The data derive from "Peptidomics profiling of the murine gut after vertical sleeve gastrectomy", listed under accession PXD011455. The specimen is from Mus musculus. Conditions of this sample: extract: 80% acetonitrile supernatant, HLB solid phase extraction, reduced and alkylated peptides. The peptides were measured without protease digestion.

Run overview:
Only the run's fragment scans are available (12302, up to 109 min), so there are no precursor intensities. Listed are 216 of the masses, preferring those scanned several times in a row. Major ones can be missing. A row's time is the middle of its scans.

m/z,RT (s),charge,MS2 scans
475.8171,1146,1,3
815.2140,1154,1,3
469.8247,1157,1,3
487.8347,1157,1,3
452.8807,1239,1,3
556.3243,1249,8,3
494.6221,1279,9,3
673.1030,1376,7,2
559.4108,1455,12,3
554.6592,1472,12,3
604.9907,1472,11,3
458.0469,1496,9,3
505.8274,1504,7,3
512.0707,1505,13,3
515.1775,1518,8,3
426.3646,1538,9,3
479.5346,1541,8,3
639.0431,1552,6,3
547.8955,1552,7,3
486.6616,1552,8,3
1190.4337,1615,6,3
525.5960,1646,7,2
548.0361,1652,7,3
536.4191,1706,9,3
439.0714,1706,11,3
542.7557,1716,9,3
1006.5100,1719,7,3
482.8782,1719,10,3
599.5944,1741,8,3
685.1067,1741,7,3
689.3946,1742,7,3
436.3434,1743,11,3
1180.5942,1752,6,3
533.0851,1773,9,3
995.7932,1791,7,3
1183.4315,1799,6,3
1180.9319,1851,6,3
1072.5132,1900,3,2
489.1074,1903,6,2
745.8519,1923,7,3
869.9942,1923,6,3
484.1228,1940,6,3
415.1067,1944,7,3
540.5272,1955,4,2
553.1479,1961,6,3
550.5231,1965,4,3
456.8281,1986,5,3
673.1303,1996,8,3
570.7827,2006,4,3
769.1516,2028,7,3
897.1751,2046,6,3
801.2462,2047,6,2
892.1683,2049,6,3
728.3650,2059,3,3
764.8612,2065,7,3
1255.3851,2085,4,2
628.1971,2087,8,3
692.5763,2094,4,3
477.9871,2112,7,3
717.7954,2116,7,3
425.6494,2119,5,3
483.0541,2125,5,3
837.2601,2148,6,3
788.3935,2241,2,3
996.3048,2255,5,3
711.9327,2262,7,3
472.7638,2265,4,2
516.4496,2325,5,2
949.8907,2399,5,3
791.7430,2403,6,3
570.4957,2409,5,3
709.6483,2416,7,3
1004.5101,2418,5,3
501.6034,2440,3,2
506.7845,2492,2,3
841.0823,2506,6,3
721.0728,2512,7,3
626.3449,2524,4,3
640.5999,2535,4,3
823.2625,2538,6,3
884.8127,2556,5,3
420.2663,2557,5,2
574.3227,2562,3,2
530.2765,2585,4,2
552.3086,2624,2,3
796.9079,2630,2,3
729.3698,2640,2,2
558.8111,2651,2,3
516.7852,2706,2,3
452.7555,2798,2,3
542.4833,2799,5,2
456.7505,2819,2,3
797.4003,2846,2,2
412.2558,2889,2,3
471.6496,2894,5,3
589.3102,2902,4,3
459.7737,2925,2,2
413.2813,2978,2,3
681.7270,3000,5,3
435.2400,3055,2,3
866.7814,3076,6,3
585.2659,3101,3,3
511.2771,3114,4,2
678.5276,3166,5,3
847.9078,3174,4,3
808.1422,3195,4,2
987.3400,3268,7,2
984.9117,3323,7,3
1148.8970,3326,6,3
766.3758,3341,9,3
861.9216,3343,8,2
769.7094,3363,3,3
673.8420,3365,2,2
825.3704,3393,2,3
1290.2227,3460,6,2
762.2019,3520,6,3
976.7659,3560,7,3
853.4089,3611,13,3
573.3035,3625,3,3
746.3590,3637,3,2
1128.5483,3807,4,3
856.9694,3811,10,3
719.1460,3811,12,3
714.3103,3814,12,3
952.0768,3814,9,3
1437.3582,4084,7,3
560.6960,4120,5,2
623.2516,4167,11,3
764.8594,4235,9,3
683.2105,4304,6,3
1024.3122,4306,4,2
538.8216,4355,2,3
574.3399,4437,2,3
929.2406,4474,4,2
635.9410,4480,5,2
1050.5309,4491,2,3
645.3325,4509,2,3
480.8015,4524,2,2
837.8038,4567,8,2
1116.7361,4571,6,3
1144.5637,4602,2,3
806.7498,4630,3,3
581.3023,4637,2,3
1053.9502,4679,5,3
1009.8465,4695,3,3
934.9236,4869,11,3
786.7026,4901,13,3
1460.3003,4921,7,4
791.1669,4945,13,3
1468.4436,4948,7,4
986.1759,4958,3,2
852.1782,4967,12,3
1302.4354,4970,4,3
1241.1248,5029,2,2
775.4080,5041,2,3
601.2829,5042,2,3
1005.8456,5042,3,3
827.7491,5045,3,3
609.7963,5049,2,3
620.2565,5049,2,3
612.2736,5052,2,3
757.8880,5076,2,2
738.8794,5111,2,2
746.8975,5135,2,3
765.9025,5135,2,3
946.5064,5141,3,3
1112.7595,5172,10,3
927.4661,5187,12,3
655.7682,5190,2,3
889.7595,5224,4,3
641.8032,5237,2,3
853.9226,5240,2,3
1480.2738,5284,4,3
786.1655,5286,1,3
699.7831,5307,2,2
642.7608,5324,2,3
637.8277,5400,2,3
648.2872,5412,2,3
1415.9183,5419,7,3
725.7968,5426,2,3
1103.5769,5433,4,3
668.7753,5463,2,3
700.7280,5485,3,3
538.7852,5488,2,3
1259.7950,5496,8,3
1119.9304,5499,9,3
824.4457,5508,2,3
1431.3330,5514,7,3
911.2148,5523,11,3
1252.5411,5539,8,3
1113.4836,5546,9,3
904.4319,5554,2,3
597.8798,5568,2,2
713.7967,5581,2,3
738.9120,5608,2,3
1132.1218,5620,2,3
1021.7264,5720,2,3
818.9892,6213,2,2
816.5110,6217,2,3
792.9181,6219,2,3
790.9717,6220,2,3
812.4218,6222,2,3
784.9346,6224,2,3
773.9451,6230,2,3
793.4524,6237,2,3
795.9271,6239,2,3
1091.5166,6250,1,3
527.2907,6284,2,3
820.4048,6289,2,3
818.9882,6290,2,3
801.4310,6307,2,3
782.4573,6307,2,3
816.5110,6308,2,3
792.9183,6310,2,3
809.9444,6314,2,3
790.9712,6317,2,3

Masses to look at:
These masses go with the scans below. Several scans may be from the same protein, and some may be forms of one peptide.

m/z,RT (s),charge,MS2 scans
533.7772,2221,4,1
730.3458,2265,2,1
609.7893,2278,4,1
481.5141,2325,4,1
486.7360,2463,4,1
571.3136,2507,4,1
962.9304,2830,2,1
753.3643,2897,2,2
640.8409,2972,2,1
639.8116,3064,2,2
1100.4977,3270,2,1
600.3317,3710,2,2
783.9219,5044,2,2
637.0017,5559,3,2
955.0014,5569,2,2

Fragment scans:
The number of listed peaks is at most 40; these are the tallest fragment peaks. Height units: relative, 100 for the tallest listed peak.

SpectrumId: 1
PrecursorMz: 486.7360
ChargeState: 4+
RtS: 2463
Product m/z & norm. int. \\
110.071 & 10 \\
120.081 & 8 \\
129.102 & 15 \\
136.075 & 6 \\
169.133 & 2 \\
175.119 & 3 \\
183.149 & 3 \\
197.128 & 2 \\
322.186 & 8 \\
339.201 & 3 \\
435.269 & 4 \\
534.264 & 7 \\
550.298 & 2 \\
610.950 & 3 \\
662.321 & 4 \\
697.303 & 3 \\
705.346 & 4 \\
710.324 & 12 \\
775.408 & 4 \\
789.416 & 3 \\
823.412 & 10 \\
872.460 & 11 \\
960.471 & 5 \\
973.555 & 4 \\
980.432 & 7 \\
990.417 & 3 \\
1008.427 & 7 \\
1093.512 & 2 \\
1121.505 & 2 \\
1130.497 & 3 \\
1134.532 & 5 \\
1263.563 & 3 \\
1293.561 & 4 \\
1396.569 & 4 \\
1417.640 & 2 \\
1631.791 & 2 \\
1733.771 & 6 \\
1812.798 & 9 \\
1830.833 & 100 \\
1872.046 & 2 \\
Proposed peptides:
1) LPRC(+57.02)PGESSHIC(+57.02)DFIR (prob. 99%)
Protein: Palmitoyl-protein thioesterase 1 (Ppt1, O88531)
Matched peaks: imm H 110.07, imm F 120.08, y_1 175.12, a_2 183.15, y_3 435.27, y_4 550.30, y_15 3+ 610.95, int. PRC(+57.02)PGE 697.30, y_5 710.32, y_6 823.41, y_7 960.47, a_10 1093.51, b_10 1121.51, y_9 1134.53, y_10 1263.56, y_12 1417.64, y_14 1733.77, y_15-H2O 1812.80, y_15 1830.83

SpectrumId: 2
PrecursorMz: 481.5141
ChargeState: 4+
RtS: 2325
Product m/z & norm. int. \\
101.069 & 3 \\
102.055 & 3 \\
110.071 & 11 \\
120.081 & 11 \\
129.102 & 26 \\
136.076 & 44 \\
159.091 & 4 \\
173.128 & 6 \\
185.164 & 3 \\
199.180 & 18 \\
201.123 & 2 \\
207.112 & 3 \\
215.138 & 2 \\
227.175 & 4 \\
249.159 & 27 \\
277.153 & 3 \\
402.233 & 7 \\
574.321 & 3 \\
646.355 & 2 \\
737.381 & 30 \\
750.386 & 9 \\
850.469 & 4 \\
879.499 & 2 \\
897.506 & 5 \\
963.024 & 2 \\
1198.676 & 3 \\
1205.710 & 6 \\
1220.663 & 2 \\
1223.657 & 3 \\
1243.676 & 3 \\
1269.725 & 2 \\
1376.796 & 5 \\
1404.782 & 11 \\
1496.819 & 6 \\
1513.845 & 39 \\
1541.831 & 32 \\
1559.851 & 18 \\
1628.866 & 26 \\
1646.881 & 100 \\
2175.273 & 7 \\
Proposed peptides:
1) YIPNRGPLDKWRALHS (prob. 60%)
2) anything else (prob. 40%)
Protein: Large ribosomal subunit protein uL16 (Rpl10, Q6ZWV3), if the peptide is right
Matched peaks: imm H 110.07, imm Y 136.08, imm W 159.09, a_2 249.16, b_2 277.15, y_7-H2O 879.50, y_7 897.51, b_12 1496.82, y_14-H2O 1628.87, y_14 1646.88

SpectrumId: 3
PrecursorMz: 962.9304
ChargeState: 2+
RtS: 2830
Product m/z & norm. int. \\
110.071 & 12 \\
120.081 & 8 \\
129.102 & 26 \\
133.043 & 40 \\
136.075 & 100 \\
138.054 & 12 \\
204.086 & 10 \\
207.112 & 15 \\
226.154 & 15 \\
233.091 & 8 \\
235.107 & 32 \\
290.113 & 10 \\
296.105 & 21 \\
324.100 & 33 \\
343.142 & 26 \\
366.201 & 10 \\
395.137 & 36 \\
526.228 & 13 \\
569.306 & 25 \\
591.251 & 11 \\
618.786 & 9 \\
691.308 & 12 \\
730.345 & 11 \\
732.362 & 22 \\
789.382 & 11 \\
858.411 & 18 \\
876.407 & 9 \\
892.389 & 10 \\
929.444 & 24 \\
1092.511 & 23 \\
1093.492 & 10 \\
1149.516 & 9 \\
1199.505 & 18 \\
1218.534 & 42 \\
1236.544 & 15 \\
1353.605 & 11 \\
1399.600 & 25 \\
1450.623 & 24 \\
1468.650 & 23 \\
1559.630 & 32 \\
Proposed peptides:
1) ISC(+57.02)PKGSQAYGSYC(+57.02)YAL (prob. 99%)
Protein: Regenerating islet-derived protein 3-beta (Reg3b, P35230)
Matched peaks: imm C(cam) 133.04, imm Y 136.08, int. AY-CO 207.11, int. PK 226.15, int. AY 235.11, int. YC(+57.02)-CO 296.11, int. YC(+57.02) 324.10, b_3-H2O 343.14, y_3 366.20, int. C(+57.02)YA 395.14, y_4 526.23, b_12 2+ 618.79, b_13-H2O 2+ 691.31, b_7 730.35, b_8 858.41, b_9 929.44, b_10 1092.51, b_11 1149.52, b_12-H2O 1218.53, b_12 1236.54, b_13 1399.60, y_13-NH3 1450.62, b_14 1559.63

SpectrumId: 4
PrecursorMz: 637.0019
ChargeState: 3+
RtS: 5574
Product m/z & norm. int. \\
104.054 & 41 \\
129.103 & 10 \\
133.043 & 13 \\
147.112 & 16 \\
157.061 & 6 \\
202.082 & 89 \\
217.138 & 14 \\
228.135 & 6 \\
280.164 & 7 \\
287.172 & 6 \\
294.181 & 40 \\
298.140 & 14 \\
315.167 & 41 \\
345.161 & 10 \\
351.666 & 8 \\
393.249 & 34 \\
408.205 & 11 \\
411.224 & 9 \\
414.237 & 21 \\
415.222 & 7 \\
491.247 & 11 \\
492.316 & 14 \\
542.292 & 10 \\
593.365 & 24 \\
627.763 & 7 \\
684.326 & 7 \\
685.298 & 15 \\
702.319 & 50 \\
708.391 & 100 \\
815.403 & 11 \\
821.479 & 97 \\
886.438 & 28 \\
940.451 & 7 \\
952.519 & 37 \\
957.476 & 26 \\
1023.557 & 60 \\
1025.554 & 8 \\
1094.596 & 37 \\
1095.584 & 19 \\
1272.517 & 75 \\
Proposed peptides:
1) SNIVQC(+57.02)LAAMLDTVVFK (prob. 99%)
Protein: 26S proteasome non-ATPase regulatory subunit 14 (Psmd14, O35593)
Matched peaks: imm M 104.05, y_1-H2O 129.10, imm C(cam) 133.04, y_1 147.11, b_2 202.08, int. NI 228.14, a_3 287.17, y_2 294.18, b_3-NH3 298.14, b_3 315.17, int. C(+57.02)LA 345.16, y_3 393.25, b_4 414.24, y_4 492.32, b_5 542.29, y_5 593.37, b_6-H2O 684.33, b_6-NH3 685.30, b_6 702.32, y_6 708.39, b_7 815.40, y_7 821.48, b_8 886.44, b_9-NH3 940.45, y_8 952.52, b_9 957.48, y_9 1023.56, y_10 1094.60

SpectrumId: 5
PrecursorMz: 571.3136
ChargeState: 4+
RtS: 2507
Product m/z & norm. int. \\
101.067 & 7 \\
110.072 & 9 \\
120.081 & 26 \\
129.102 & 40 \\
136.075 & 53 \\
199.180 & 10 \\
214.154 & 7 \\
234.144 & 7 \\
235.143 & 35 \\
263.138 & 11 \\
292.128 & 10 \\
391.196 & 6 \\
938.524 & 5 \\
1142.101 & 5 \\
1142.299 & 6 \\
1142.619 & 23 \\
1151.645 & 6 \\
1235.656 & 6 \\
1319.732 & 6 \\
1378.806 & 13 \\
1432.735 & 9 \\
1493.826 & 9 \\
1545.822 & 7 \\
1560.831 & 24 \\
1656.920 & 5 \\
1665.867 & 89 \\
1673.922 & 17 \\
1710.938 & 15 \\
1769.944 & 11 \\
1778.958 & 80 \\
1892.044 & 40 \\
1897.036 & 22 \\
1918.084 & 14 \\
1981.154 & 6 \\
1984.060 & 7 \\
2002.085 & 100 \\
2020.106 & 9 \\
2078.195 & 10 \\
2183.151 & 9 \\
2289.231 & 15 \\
Proposed peptides:
1) VYQLIGDDVKVERIEYKKS (prob. 99%)
Protein: Vacuolar protein sorting-associated protein 29 (Vps29, Q9QZ88)
Matched peaks: imm Y 136.08, y_2 234.14, a_2 235.14, b_2 263.14, int. YQ 292.13, b_3 391.20, y_9 1151.65, y_11 1378.81, y_12 1493.83, y_14 1665.87, y_15 1778.96, y_16 1892.04, y_17-H2O 2002.09, y_17 2020.11, y_18 2183.15

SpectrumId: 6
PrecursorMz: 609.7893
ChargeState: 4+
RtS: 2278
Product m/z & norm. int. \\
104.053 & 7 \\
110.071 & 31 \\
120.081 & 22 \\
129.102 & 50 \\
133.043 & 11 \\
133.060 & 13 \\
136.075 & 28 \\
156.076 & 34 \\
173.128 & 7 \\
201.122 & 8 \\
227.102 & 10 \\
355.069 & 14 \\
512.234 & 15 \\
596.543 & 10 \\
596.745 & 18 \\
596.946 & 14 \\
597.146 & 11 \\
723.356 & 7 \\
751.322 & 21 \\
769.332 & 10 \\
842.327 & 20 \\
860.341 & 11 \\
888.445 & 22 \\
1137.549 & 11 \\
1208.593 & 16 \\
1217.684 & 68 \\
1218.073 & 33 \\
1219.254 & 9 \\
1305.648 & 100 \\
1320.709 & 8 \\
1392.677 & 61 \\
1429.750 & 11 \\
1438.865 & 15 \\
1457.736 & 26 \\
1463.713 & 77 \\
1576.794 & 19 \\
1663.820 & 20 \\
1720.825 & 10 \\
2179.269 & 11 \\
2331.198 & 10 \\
Proposed peptides:
1) PEVADTC(+57.02)SLASPASVC(+57.02)RTQHLH (prob. 99%)
Protein: Leukotriene A-4 hydrolase (Lta4h, P24527)
Matched peaks: imm H 110.07, imm C(cam) 133.04, y_3 3+ 136.08, y_1 156.08, int. SL-CO 173.13, int. SL 201.12, b_2 227.10, b_5 512.23, y_13-H2O 2+ 723.36, b_8-H2O 842.33, b_8 860.34, y_9 1137.55, y_10 1208.59, y_11 1305.65, y_12 1392.68, y_13 1463.71, y_14 1576.79, y_15 1663.82

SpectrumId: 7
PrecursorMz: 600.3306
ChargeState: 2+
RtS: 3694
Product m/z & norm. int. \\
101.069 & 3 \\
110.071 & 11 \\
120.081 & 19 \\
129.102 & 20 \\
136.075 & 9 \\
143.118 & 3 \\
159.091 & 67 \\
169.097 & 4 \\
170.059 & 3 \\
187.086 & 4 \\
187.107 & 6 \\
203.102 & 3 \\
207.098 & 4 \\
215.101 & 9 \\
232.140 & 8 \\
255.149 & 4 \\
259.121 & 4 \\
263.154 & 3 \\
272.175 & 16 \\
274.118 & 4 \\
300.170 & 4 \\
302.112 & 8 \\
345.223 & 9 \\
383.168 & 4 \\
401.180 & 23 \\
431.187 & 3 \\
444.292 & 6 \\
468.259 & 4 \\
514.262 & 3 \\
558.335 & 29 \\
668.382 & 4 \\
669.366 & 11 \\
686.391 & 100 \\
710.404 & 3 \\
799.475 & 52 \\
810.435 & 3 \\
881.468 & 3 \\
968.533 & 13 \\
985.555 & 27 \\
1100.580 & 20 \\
Proposed peptides:
1) VDWIQNVLRG (prob. 99%)
Protein: Myeloblastin (Prtn3, Q61096)
Matched peaks: imm Q 101.07, imm W 159.09, a_2 187.11, b_2 215.10, y_2 232.14, int. WI-CO 272.18, int. DW-CO 274.12, int. WI 300.17, int. DW 302.11, y_3 345.22, b_3-H2O 383.17, b_3 401.18, y_4 444.29, b_4 514.26, y_5 558.34, y_6-NH3 669.37, y_6 686.39, y_7 799.48, y_8 985.56, y_9 1100.58

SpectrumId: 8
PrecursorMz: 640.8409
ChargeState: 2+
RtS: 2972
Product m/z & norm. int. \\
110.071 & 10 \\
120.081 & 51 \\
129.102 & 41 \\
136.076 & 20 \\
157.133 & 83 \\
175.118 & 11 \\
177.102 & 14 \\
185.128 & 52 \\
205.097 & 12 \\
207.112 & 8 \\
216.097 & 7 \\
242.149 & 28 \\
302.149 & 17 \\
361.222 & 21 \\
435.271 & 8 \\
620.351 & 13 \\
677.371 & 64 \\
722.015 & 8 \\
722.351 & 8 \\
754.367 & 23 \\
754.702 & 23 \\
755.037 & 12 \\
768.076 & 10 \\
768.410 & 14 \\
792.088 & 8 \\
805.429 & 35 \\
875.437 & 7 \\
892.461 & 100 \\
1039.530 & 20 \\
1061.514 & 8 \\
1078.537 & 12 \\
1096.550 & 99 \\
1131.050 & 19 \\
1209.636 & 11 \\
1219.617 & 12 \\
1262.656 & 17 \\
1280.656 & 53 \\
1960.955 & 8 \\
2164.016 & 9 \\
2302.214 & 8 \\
Proposed peptides:
1) AIGFSQGGQFLR (prob. 99%)
Protein: Palmitoyl-protein thioesterase 1 (Ppt1, O88531)
Matched peaks: imm F 120.08, a_2 157.13, y_1 175.12, int. GF-CO 177.10, b_2 185.13, int. GF 205.10, int. SQ 216.10, b_3 242.15, y_3 435.27, y_5 620.35, y_6 677.37, y_7 805.43, y_8-NH3 875.44, y_8 892.46, y_9 1039.53, y_10-H2O 1078.54, y_10 1096.55, y_11 1209.64

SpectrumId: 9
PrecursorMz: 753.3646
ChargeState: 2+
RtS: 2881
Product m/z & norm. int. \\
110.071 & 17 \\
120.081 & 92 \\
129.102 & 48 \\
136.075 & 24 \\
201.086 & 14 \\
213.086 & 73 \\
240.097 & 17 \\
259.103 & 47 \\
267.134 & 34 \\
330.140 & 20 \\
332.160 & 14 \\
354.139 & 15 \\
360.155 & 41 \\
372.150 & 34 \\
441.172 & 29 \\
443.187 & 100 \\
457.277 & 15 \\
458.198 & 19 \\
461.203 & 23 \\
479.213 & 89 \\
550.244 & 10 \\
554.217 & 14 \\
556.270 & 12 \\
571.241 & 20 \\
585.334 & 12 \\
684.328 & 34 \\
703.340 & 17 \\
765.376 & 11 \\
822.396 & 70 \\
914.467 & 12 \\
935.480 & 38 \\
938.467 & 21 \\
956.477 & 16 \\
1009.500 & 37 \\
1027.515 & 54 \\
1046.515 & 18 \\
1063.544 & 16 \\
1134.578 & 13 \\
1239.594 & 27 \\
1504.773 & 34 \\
Proposed peptides:
1) (+42.01)-ASGNAQIGKSAPDFT (prob. 99%)
Protein: Peroxiredoxin-2 (Prdx2, Q61171)
Matched peaks: imm F 120.08, b_2 201.09, int. PD 213.09, b_3-H2O 240.10, int. SGN 259.10, y_2 267.13, int. SGNA 330.14, b_4-H2O 354.14, int. PDF 360.16, b_4 372.15, b_5 443.19, y_4-H2O 461.20, y_4 479.21, y_5 550.24, b_6-NH3 554.22, b_6 571.24, b_7 684.33, y_7 765.38, y_8 822.40, y_9 935.48, b_10-H2O 938.47, b_10 956.48, b_11-H2O 1009.50, b_11 1027.52, y_10-NH3 1046.52, y_10 1063.54, y_11 1134.58, b_13 1239.59

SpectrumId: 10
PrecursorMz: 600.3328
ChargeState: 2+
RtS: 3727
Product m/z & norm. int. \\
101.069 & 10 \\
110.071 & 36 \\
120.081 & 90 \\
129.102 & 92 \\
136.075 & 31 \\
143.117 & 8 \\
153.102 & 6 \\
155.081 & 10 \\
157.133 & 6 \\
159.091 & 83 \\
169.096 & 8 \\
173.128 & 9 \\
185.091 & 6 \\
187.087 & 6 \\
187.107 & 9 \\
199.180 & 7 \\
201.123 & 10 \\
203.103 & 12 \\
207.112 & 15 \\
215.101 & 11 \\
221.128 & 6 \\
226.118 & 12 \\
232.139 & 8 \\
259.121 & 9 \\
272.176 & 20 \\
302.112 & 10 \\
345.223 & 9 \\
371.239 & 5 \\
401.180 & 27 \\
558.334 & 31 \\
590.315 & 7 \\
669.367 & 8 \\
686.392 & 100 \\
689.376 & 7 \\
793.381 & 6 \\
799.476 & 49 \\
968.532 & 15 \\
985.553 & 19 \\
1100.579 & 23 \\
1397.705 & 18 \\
The same precursor as scan 7. Shared peaks include that scan's b_3, y_2, y_3, y_5, y_6, y_7, y_8 and y_9.
Proposed peptides:
1) VDWIQNVLRG (prob. 99%)
Protein: Myeloblastin (Prtn3, Q61096)
Matched peaks: imm Q 101.07, imm W 159.09, a_2 187.11, b_2 215.10, y_2 232.14, int. DW 302.11, y_3 345.22, b_3 401.18, y_5 558.33, y_6-NH3 669.37, y_6 686.39, y_7 799.48, y_8 985.55, y_9 1100.58

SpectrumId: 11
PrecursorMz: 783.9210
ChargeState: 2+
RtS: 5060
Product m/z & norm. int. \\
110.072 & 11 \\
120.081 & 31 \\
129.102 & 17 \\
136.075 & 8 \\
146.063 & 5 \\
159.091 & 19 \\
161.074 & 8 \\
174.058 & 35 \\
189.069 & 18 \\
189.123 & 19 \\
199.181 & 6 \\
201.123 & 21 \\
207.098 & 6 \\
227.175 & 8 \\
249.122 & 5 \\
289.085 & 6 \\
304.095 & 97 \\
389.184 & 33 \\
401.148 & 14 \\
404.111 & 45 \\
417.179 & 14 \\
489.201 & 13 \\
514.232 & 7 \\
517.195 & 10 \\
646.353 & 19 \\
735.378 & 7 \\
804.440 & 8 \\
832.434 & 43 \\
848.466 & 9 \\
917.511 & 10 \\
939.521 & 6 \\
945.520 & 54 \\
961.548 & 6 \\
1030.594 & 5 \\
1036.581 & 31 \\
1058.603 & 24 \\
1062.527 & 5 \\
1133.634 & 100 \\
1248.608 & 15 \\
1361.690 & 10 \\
Proposed peptides: no peptide assigned

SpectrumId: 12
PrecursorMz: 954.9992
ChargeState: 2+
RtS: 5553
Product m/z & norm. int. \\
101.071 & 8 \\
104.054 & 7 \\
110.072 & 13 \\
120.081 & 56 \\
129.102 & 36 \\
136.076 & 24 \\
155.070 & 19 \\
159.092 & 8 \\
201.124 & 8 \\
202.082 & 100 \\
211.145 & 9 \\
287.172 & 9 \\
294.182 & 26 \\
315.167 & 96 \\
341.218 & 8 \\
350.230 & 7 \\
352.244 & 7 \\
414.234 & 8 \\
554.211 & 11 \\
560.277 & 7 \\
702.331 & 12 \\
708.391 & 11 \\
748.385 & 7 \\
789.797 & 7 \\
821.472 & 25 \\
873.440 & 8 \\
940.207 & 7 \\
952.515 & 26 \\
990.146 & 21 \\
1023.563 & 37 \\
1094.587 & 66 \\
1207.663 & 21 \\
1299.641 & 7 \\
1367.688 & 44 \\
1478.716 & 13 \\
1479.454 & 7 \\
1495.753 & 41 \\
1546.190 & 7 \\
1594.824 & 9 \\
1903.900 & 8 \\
Same neutral mass as scan 4, at another charge and at about the same time. Recurring here: that scan's b_4, b_6, y_2, y_6, y_7, y_8, y_9 and y_10.
Proposed peptides:
1) SNIVQC(+57.02)LAAMLDTVVFK (prob. 99%)
Protein: 26S proteasome non-ATPase regulatory subunit 14 (Psmd14, O35593)
Matched peaks: imm Q 101.07, imm M 104.05, imm F 120.08, y_1-H2O 129.10, int. TV 201.12, b_2 202.08, a_3 287.17, y_2 294.18, b_3 315.17, int. IVQ 341.22, b_4 414.23, b_6 702.33, y_6 708.39, y_13 2+ 748.39, y_7 821.47, y_8 952.52, y_9 1023.56, y_10 1094.59, y_11 1207.66, y_12 1367.69, y_13-NH3 1478.72, y_13 1495.75, y_14 1594.82

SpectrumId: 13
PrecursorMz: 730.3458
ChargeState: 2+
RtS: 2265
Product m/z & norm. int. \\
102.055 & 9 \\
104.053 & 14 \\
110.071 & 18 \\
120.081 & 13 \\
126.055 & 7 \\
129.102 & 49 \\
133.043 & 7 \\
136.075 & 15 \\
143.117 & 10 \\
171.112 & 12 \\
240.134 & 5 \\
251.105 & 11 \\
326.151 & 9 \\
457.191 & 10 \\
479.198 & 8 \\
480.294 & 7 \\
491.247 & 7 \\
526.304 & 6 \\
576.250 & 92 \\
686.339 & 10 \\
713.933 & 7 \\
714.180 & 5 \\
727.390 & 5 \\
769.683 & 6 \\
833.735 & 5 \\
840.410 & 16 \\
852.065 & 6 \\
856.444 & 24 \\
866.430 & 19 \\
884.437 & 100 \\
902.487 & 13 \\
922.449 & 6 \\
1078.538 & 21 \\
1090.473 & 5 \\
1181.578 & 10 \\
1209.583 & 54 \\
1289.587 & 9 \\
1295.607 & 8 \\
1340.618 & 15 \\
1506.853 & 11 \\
Proposed peptides:
1) AVAQRC(+57.02)PTPPMMT (prob. 99%)
Protein: Palmitoyl-protein thioesterase 1 (Ppt1, O88531)
Matched peaks: y_1-H2O 102.06, imm M 104.05, imm C(cam) 133.04, a_2 143.12, b_2 171.11, y_2 251.11, int. PPM 326.15, int. PPMM 457.19, y_4 479.20, b_9 2+ 491.25, b_5 526.30, y_5 576.25, b_6 686.34, a_8 856.44, b_8-H2O 866.43, b_8 884.44, b_10 1078.54, y_9 1090.47, b_11 1209.58, y_11 1289.59, b_12 1340.62

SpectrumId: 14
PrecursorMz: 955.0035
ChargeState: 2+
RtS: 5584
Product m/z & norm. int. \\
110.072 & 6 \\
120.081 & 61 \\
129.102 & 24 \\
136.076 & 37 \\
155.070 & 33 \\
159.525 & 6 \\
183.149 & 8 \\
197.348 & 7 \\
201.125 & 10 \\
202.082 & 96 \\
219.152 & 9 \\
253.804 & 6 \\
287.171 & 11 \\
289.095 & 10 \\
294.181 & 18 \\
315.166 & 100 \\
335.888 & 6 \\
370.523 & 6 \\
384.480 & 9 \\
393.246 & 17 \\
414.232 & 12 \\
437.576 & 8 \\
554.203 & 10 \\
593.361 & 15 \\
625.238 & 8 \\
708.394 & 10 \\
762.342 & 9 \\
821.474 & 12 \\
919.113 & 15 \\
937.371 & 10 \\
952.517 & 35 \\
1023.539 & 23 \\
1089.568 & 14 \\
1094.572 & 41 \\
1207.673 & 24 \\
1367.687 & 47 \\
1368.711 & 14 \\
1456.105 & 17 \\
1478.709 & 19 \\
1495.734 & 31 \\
Same neutral mass as scan 4, at another charge and at about the same time. The peaks in common include scan 4's y_2, y_3, y_5, y_6, y_7, y_8, y_9 and y_10.
Proposed peptides:
1) SNIVQC(+57.02)LAAMLDTVVFK (prob. 99%)
Protein: 26S proteasome non-ATPase regulatory subunit 14 (Psmd14, O35593)
Matched peaks: imm F 120.08, y_1-H2O 129.10, b_2 202.08, a_3 287.17, int. QC(+57.02) 289.10, y_2 294.18, b_3 315.17, y_3 393.25, b_4 414.23, y_5 593.36, y_6 708.39, y_7 821.47, y_8 952.52, y_9 1023.54, y_10 1094.57, y_11 1207.67, y_12 1367.69, y_13-NH3 1478.71

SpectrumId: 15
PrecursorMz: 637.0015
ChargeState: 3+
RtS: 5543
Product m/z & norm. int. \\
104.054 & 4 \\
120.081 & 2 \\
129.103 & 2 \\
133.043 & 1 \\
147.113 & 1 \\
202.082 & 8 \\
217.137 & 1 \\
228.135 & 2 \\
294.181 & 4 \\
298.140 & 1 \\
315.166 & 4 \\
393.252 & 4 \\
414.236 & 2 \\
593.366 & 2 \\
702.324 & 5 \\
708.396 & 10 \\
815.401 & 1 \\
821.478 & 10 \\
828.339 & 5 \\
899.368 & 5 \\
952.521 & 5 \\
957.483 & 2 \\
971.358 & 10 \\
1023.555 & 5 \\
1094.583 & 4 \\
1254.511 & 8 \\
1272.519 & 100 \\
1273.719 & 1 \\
Same neutral mass as scan 12, at another charge and at about the same time. Recurring here: scan 12's b_4, b_6, y_2, y_6, y_7, y_8, y_9 and y_10.
Proposed peptides:
1) SNIVQC(+57.02)LAAMLDTVVFK (prob. 99%)
Protein: 26S proteasome non-ATPase regulatory subunit 14 (Psmd14, O35593)
Matched peaks: imm M 104.05, imm F 120.08, y_1-H2O 129.10, imm C(cam) 133.04, y_1 147.11, b_2 202.08, y_2 294.18, b_3-NH3 298.14, b_3 315.17, y_3 393.25, b_4 414.24, y_5 593.37, b_6 702.32, y_6 708.40, b_7 815.40, y_7 821.48, y_8 952.52, b_9 957.48, y_9 1023.56, y_10 1094.58

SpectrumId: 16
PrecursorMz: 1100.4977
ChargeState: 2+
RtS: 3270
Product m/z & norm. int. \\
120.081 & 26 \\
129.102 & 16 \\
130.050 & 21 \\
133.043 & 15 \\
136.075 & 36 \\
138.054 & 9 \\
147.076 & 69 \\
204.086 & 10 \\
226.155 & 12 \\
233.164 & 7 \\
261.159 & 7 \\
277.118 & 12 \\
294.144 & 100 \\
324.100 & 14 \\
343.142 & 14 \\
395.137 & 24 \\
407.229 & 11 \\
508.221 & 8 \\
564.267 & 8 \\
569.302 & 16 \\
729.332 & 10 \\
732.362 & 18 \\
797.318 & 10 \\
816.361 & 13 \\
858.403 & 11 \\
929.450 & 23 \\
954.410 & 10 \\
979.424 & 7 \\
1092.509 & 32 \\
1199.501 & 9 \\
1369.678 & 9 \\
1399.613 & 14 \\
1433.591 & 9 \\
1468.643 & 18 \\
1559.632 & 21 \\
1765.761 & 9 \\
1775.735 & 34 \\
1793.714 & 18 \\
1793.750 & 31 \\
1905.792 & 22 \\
Relative to scan 3, this peptide measures about 275.13 Da heavier. Shared peaks include scan 3's b_8, b_9, b_10, b_13 and b_14.
Proposed peptides:
1) ISC(+57.02)PKGSQAYGSYC(+57.02)YALFQ (prob. 90%)
Protein: Regenerating islet-derived protein 3-beta (Reg3b, P35230)
Matched peaks: imm F 120.08, y_1-NH3 130.05, imm C(cam) 133.04, imm Y 136.08, y_1 147.08, int. PK 226.16, int. LF-CO 233.16, int. LF 261.16, y_2-NH3 277.12, y_2 294.14, int. YC(+57.02) 324.10, b_3-H2O 343.14, int. C(+57.02)YA 395.14, y_3 407.23, int. C(+57.02)YAL 508.22, int. PKGSQA 569.30, b_8 858.40, b_9 929.45, b_10 1092.51, b_13 1399.61, b_14 1559.63, a_16 1765.76, b_16-H2O 1775.74, b_16 1793.75

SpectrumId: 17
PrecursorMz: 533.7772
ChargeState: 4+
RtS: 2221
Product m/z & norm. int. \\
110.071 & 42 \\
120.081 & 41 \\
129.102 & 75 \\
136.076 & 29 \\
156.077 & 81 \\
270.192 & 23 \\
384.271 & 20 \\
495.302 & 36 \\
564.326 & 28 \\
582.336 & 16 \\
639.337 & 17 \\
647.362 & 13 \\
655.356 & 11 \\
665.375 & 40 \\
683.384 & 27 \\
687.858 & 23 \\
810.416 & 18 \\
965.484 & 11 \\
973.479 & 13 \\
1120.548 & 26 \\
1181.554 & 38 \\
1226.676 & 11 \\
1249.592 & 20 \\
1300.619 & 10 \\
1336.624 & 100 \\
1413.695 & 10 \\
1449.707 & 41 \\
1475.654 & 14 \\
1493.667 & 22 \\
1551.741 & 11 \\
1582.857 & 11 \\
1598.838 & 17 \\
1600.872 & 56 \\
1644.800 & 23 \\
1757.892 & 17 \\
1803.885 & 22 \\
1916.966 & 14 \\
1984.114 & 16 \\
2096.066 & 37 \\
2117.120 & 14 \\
Proposed peptides:
1) RIPQSTLSEFYPRDSAKH (prob. 99%)
Protein: V-type proton ATPase subunit B, brain isoform (Atp6v1b2, P62814)
Matched peaks: imm H 110.07, imm F 120.08, imm Y 136.08, y_1 156.08, b_2 270.19, b_4 495.30, b_5-H2O 564.33, b_5 582.34, b_6-H2O 665.38, b_6 683.38, y_7 810.42, y_8 973.48, y_9 1120.55, y_10 1249.59, y_11 1336.62, y_12 1449.71

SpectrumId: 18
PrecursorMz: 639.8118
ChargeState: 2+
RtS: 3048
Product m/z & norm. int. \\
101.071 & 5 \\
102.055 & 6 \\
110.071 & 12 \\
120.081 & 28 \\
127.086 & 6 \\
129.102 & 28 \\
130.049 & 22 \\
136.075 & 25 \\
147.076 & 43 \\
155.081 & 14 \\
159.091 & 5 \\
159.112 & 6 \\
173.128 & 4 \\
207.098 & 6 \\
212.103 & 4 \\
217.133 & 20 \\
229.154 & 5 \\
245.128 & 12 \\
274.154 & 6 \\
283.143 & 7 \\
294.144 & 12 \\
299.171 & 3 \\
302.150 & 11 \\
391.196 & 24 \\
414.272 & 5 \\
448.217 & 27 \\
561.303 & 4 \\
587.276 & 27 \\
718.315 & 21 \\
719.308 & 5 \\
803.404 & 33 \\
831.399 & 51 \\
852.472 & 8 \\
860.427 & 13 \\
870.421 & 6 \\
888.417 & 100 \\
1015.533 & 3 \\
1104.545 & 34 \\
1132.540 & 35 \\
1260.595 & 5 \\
Proposed peptides:
1) RVSEDMLGPFQ (prob. 98%)
Protein: Mucin-2 (Muc5ac, E9QAQ8)
Matched peaks: imm Q 101.07, imm E 102.06, imm F 120.08, int. GP-CO 127.09, y_1-NH3 130.05, y_1 147.08, int. GP 155.08, int. PF-CO 217.13, int. PF 245.13, y_2 294.14, int. MLG 302.15, y_3 391.20, y_4 448.22, y_5 561.30, b_5 587.28, b_6 718.32, a_7 803.40, b_7 831.40, a_8 860.43, b_8 888.42, a_10 1104.55, b_10 1132.54

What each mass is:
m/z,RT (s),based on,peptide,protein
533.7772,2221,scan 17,RIPQSTLSEFYPRDSAKH,Atp6v1b2
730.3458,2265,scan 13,AVAQRC(+57.02)PTPPMMT,Ppt1
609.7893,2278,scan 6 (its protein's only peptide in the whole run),PEVADTC(+57.02)SLASPASVC(+57.02)RTQHLH,Lta4h (rests on one peptide)
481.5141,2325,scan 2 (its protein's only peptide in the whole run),YIPNRGPLDKWRALHS (uncertain),"Rpl10, if the peptide is right (rests on one peptide)"
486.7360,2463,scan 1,LPRC(+57.02)PGESSHIC(+57.02)DFIR,Ppt1
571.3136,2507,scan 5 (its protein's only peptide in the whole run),VYQLIGDDVKVERIEYKKS,Vps29 (rests on one peptide)
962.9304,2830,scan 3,ISC(+57.02)PKGSQAYGSYC(+57.02)YAL,Reg3b
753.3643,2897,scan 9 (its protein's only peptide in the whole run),(+42.01)-ASGNAQIGKSAPDFT,Prdx2 (rests on one peptide)
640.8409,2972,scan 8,AIGFSQGGQFLR,Ppt1
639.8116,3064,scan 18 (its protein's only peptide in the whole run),RVSEDMLGPFQ,Muc5ac (rests on one peptide)
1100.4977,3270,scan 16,ISC(+57.02)PKGSQAYGSYC(+57.02)YALFQ,Reg3b
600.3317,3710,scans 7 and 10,VDWIQNVLRG,Prtn3
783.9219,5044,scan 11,unknown,-
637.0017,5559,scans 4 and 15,SNIVQC(+57.02)LAAMLDTVVFK,Psmd14
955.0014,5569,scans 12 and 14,SNIVQC(+57.02)LAAMLDTVVFK,Psmd14

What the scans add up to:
- Scans 1, 8 and 13: 3 peptides of Palmitoyl-protein thioesterase 1 (Ppt1, O88531). These scans cover residues 111-135 and 149-164 of its 306 residues.
- Scans 3 and 16: 2 peptides of Regenerating islet-derived protein 3-beta (Reg3b, P35230). These scans cover residues 38-56 of its 175 residues.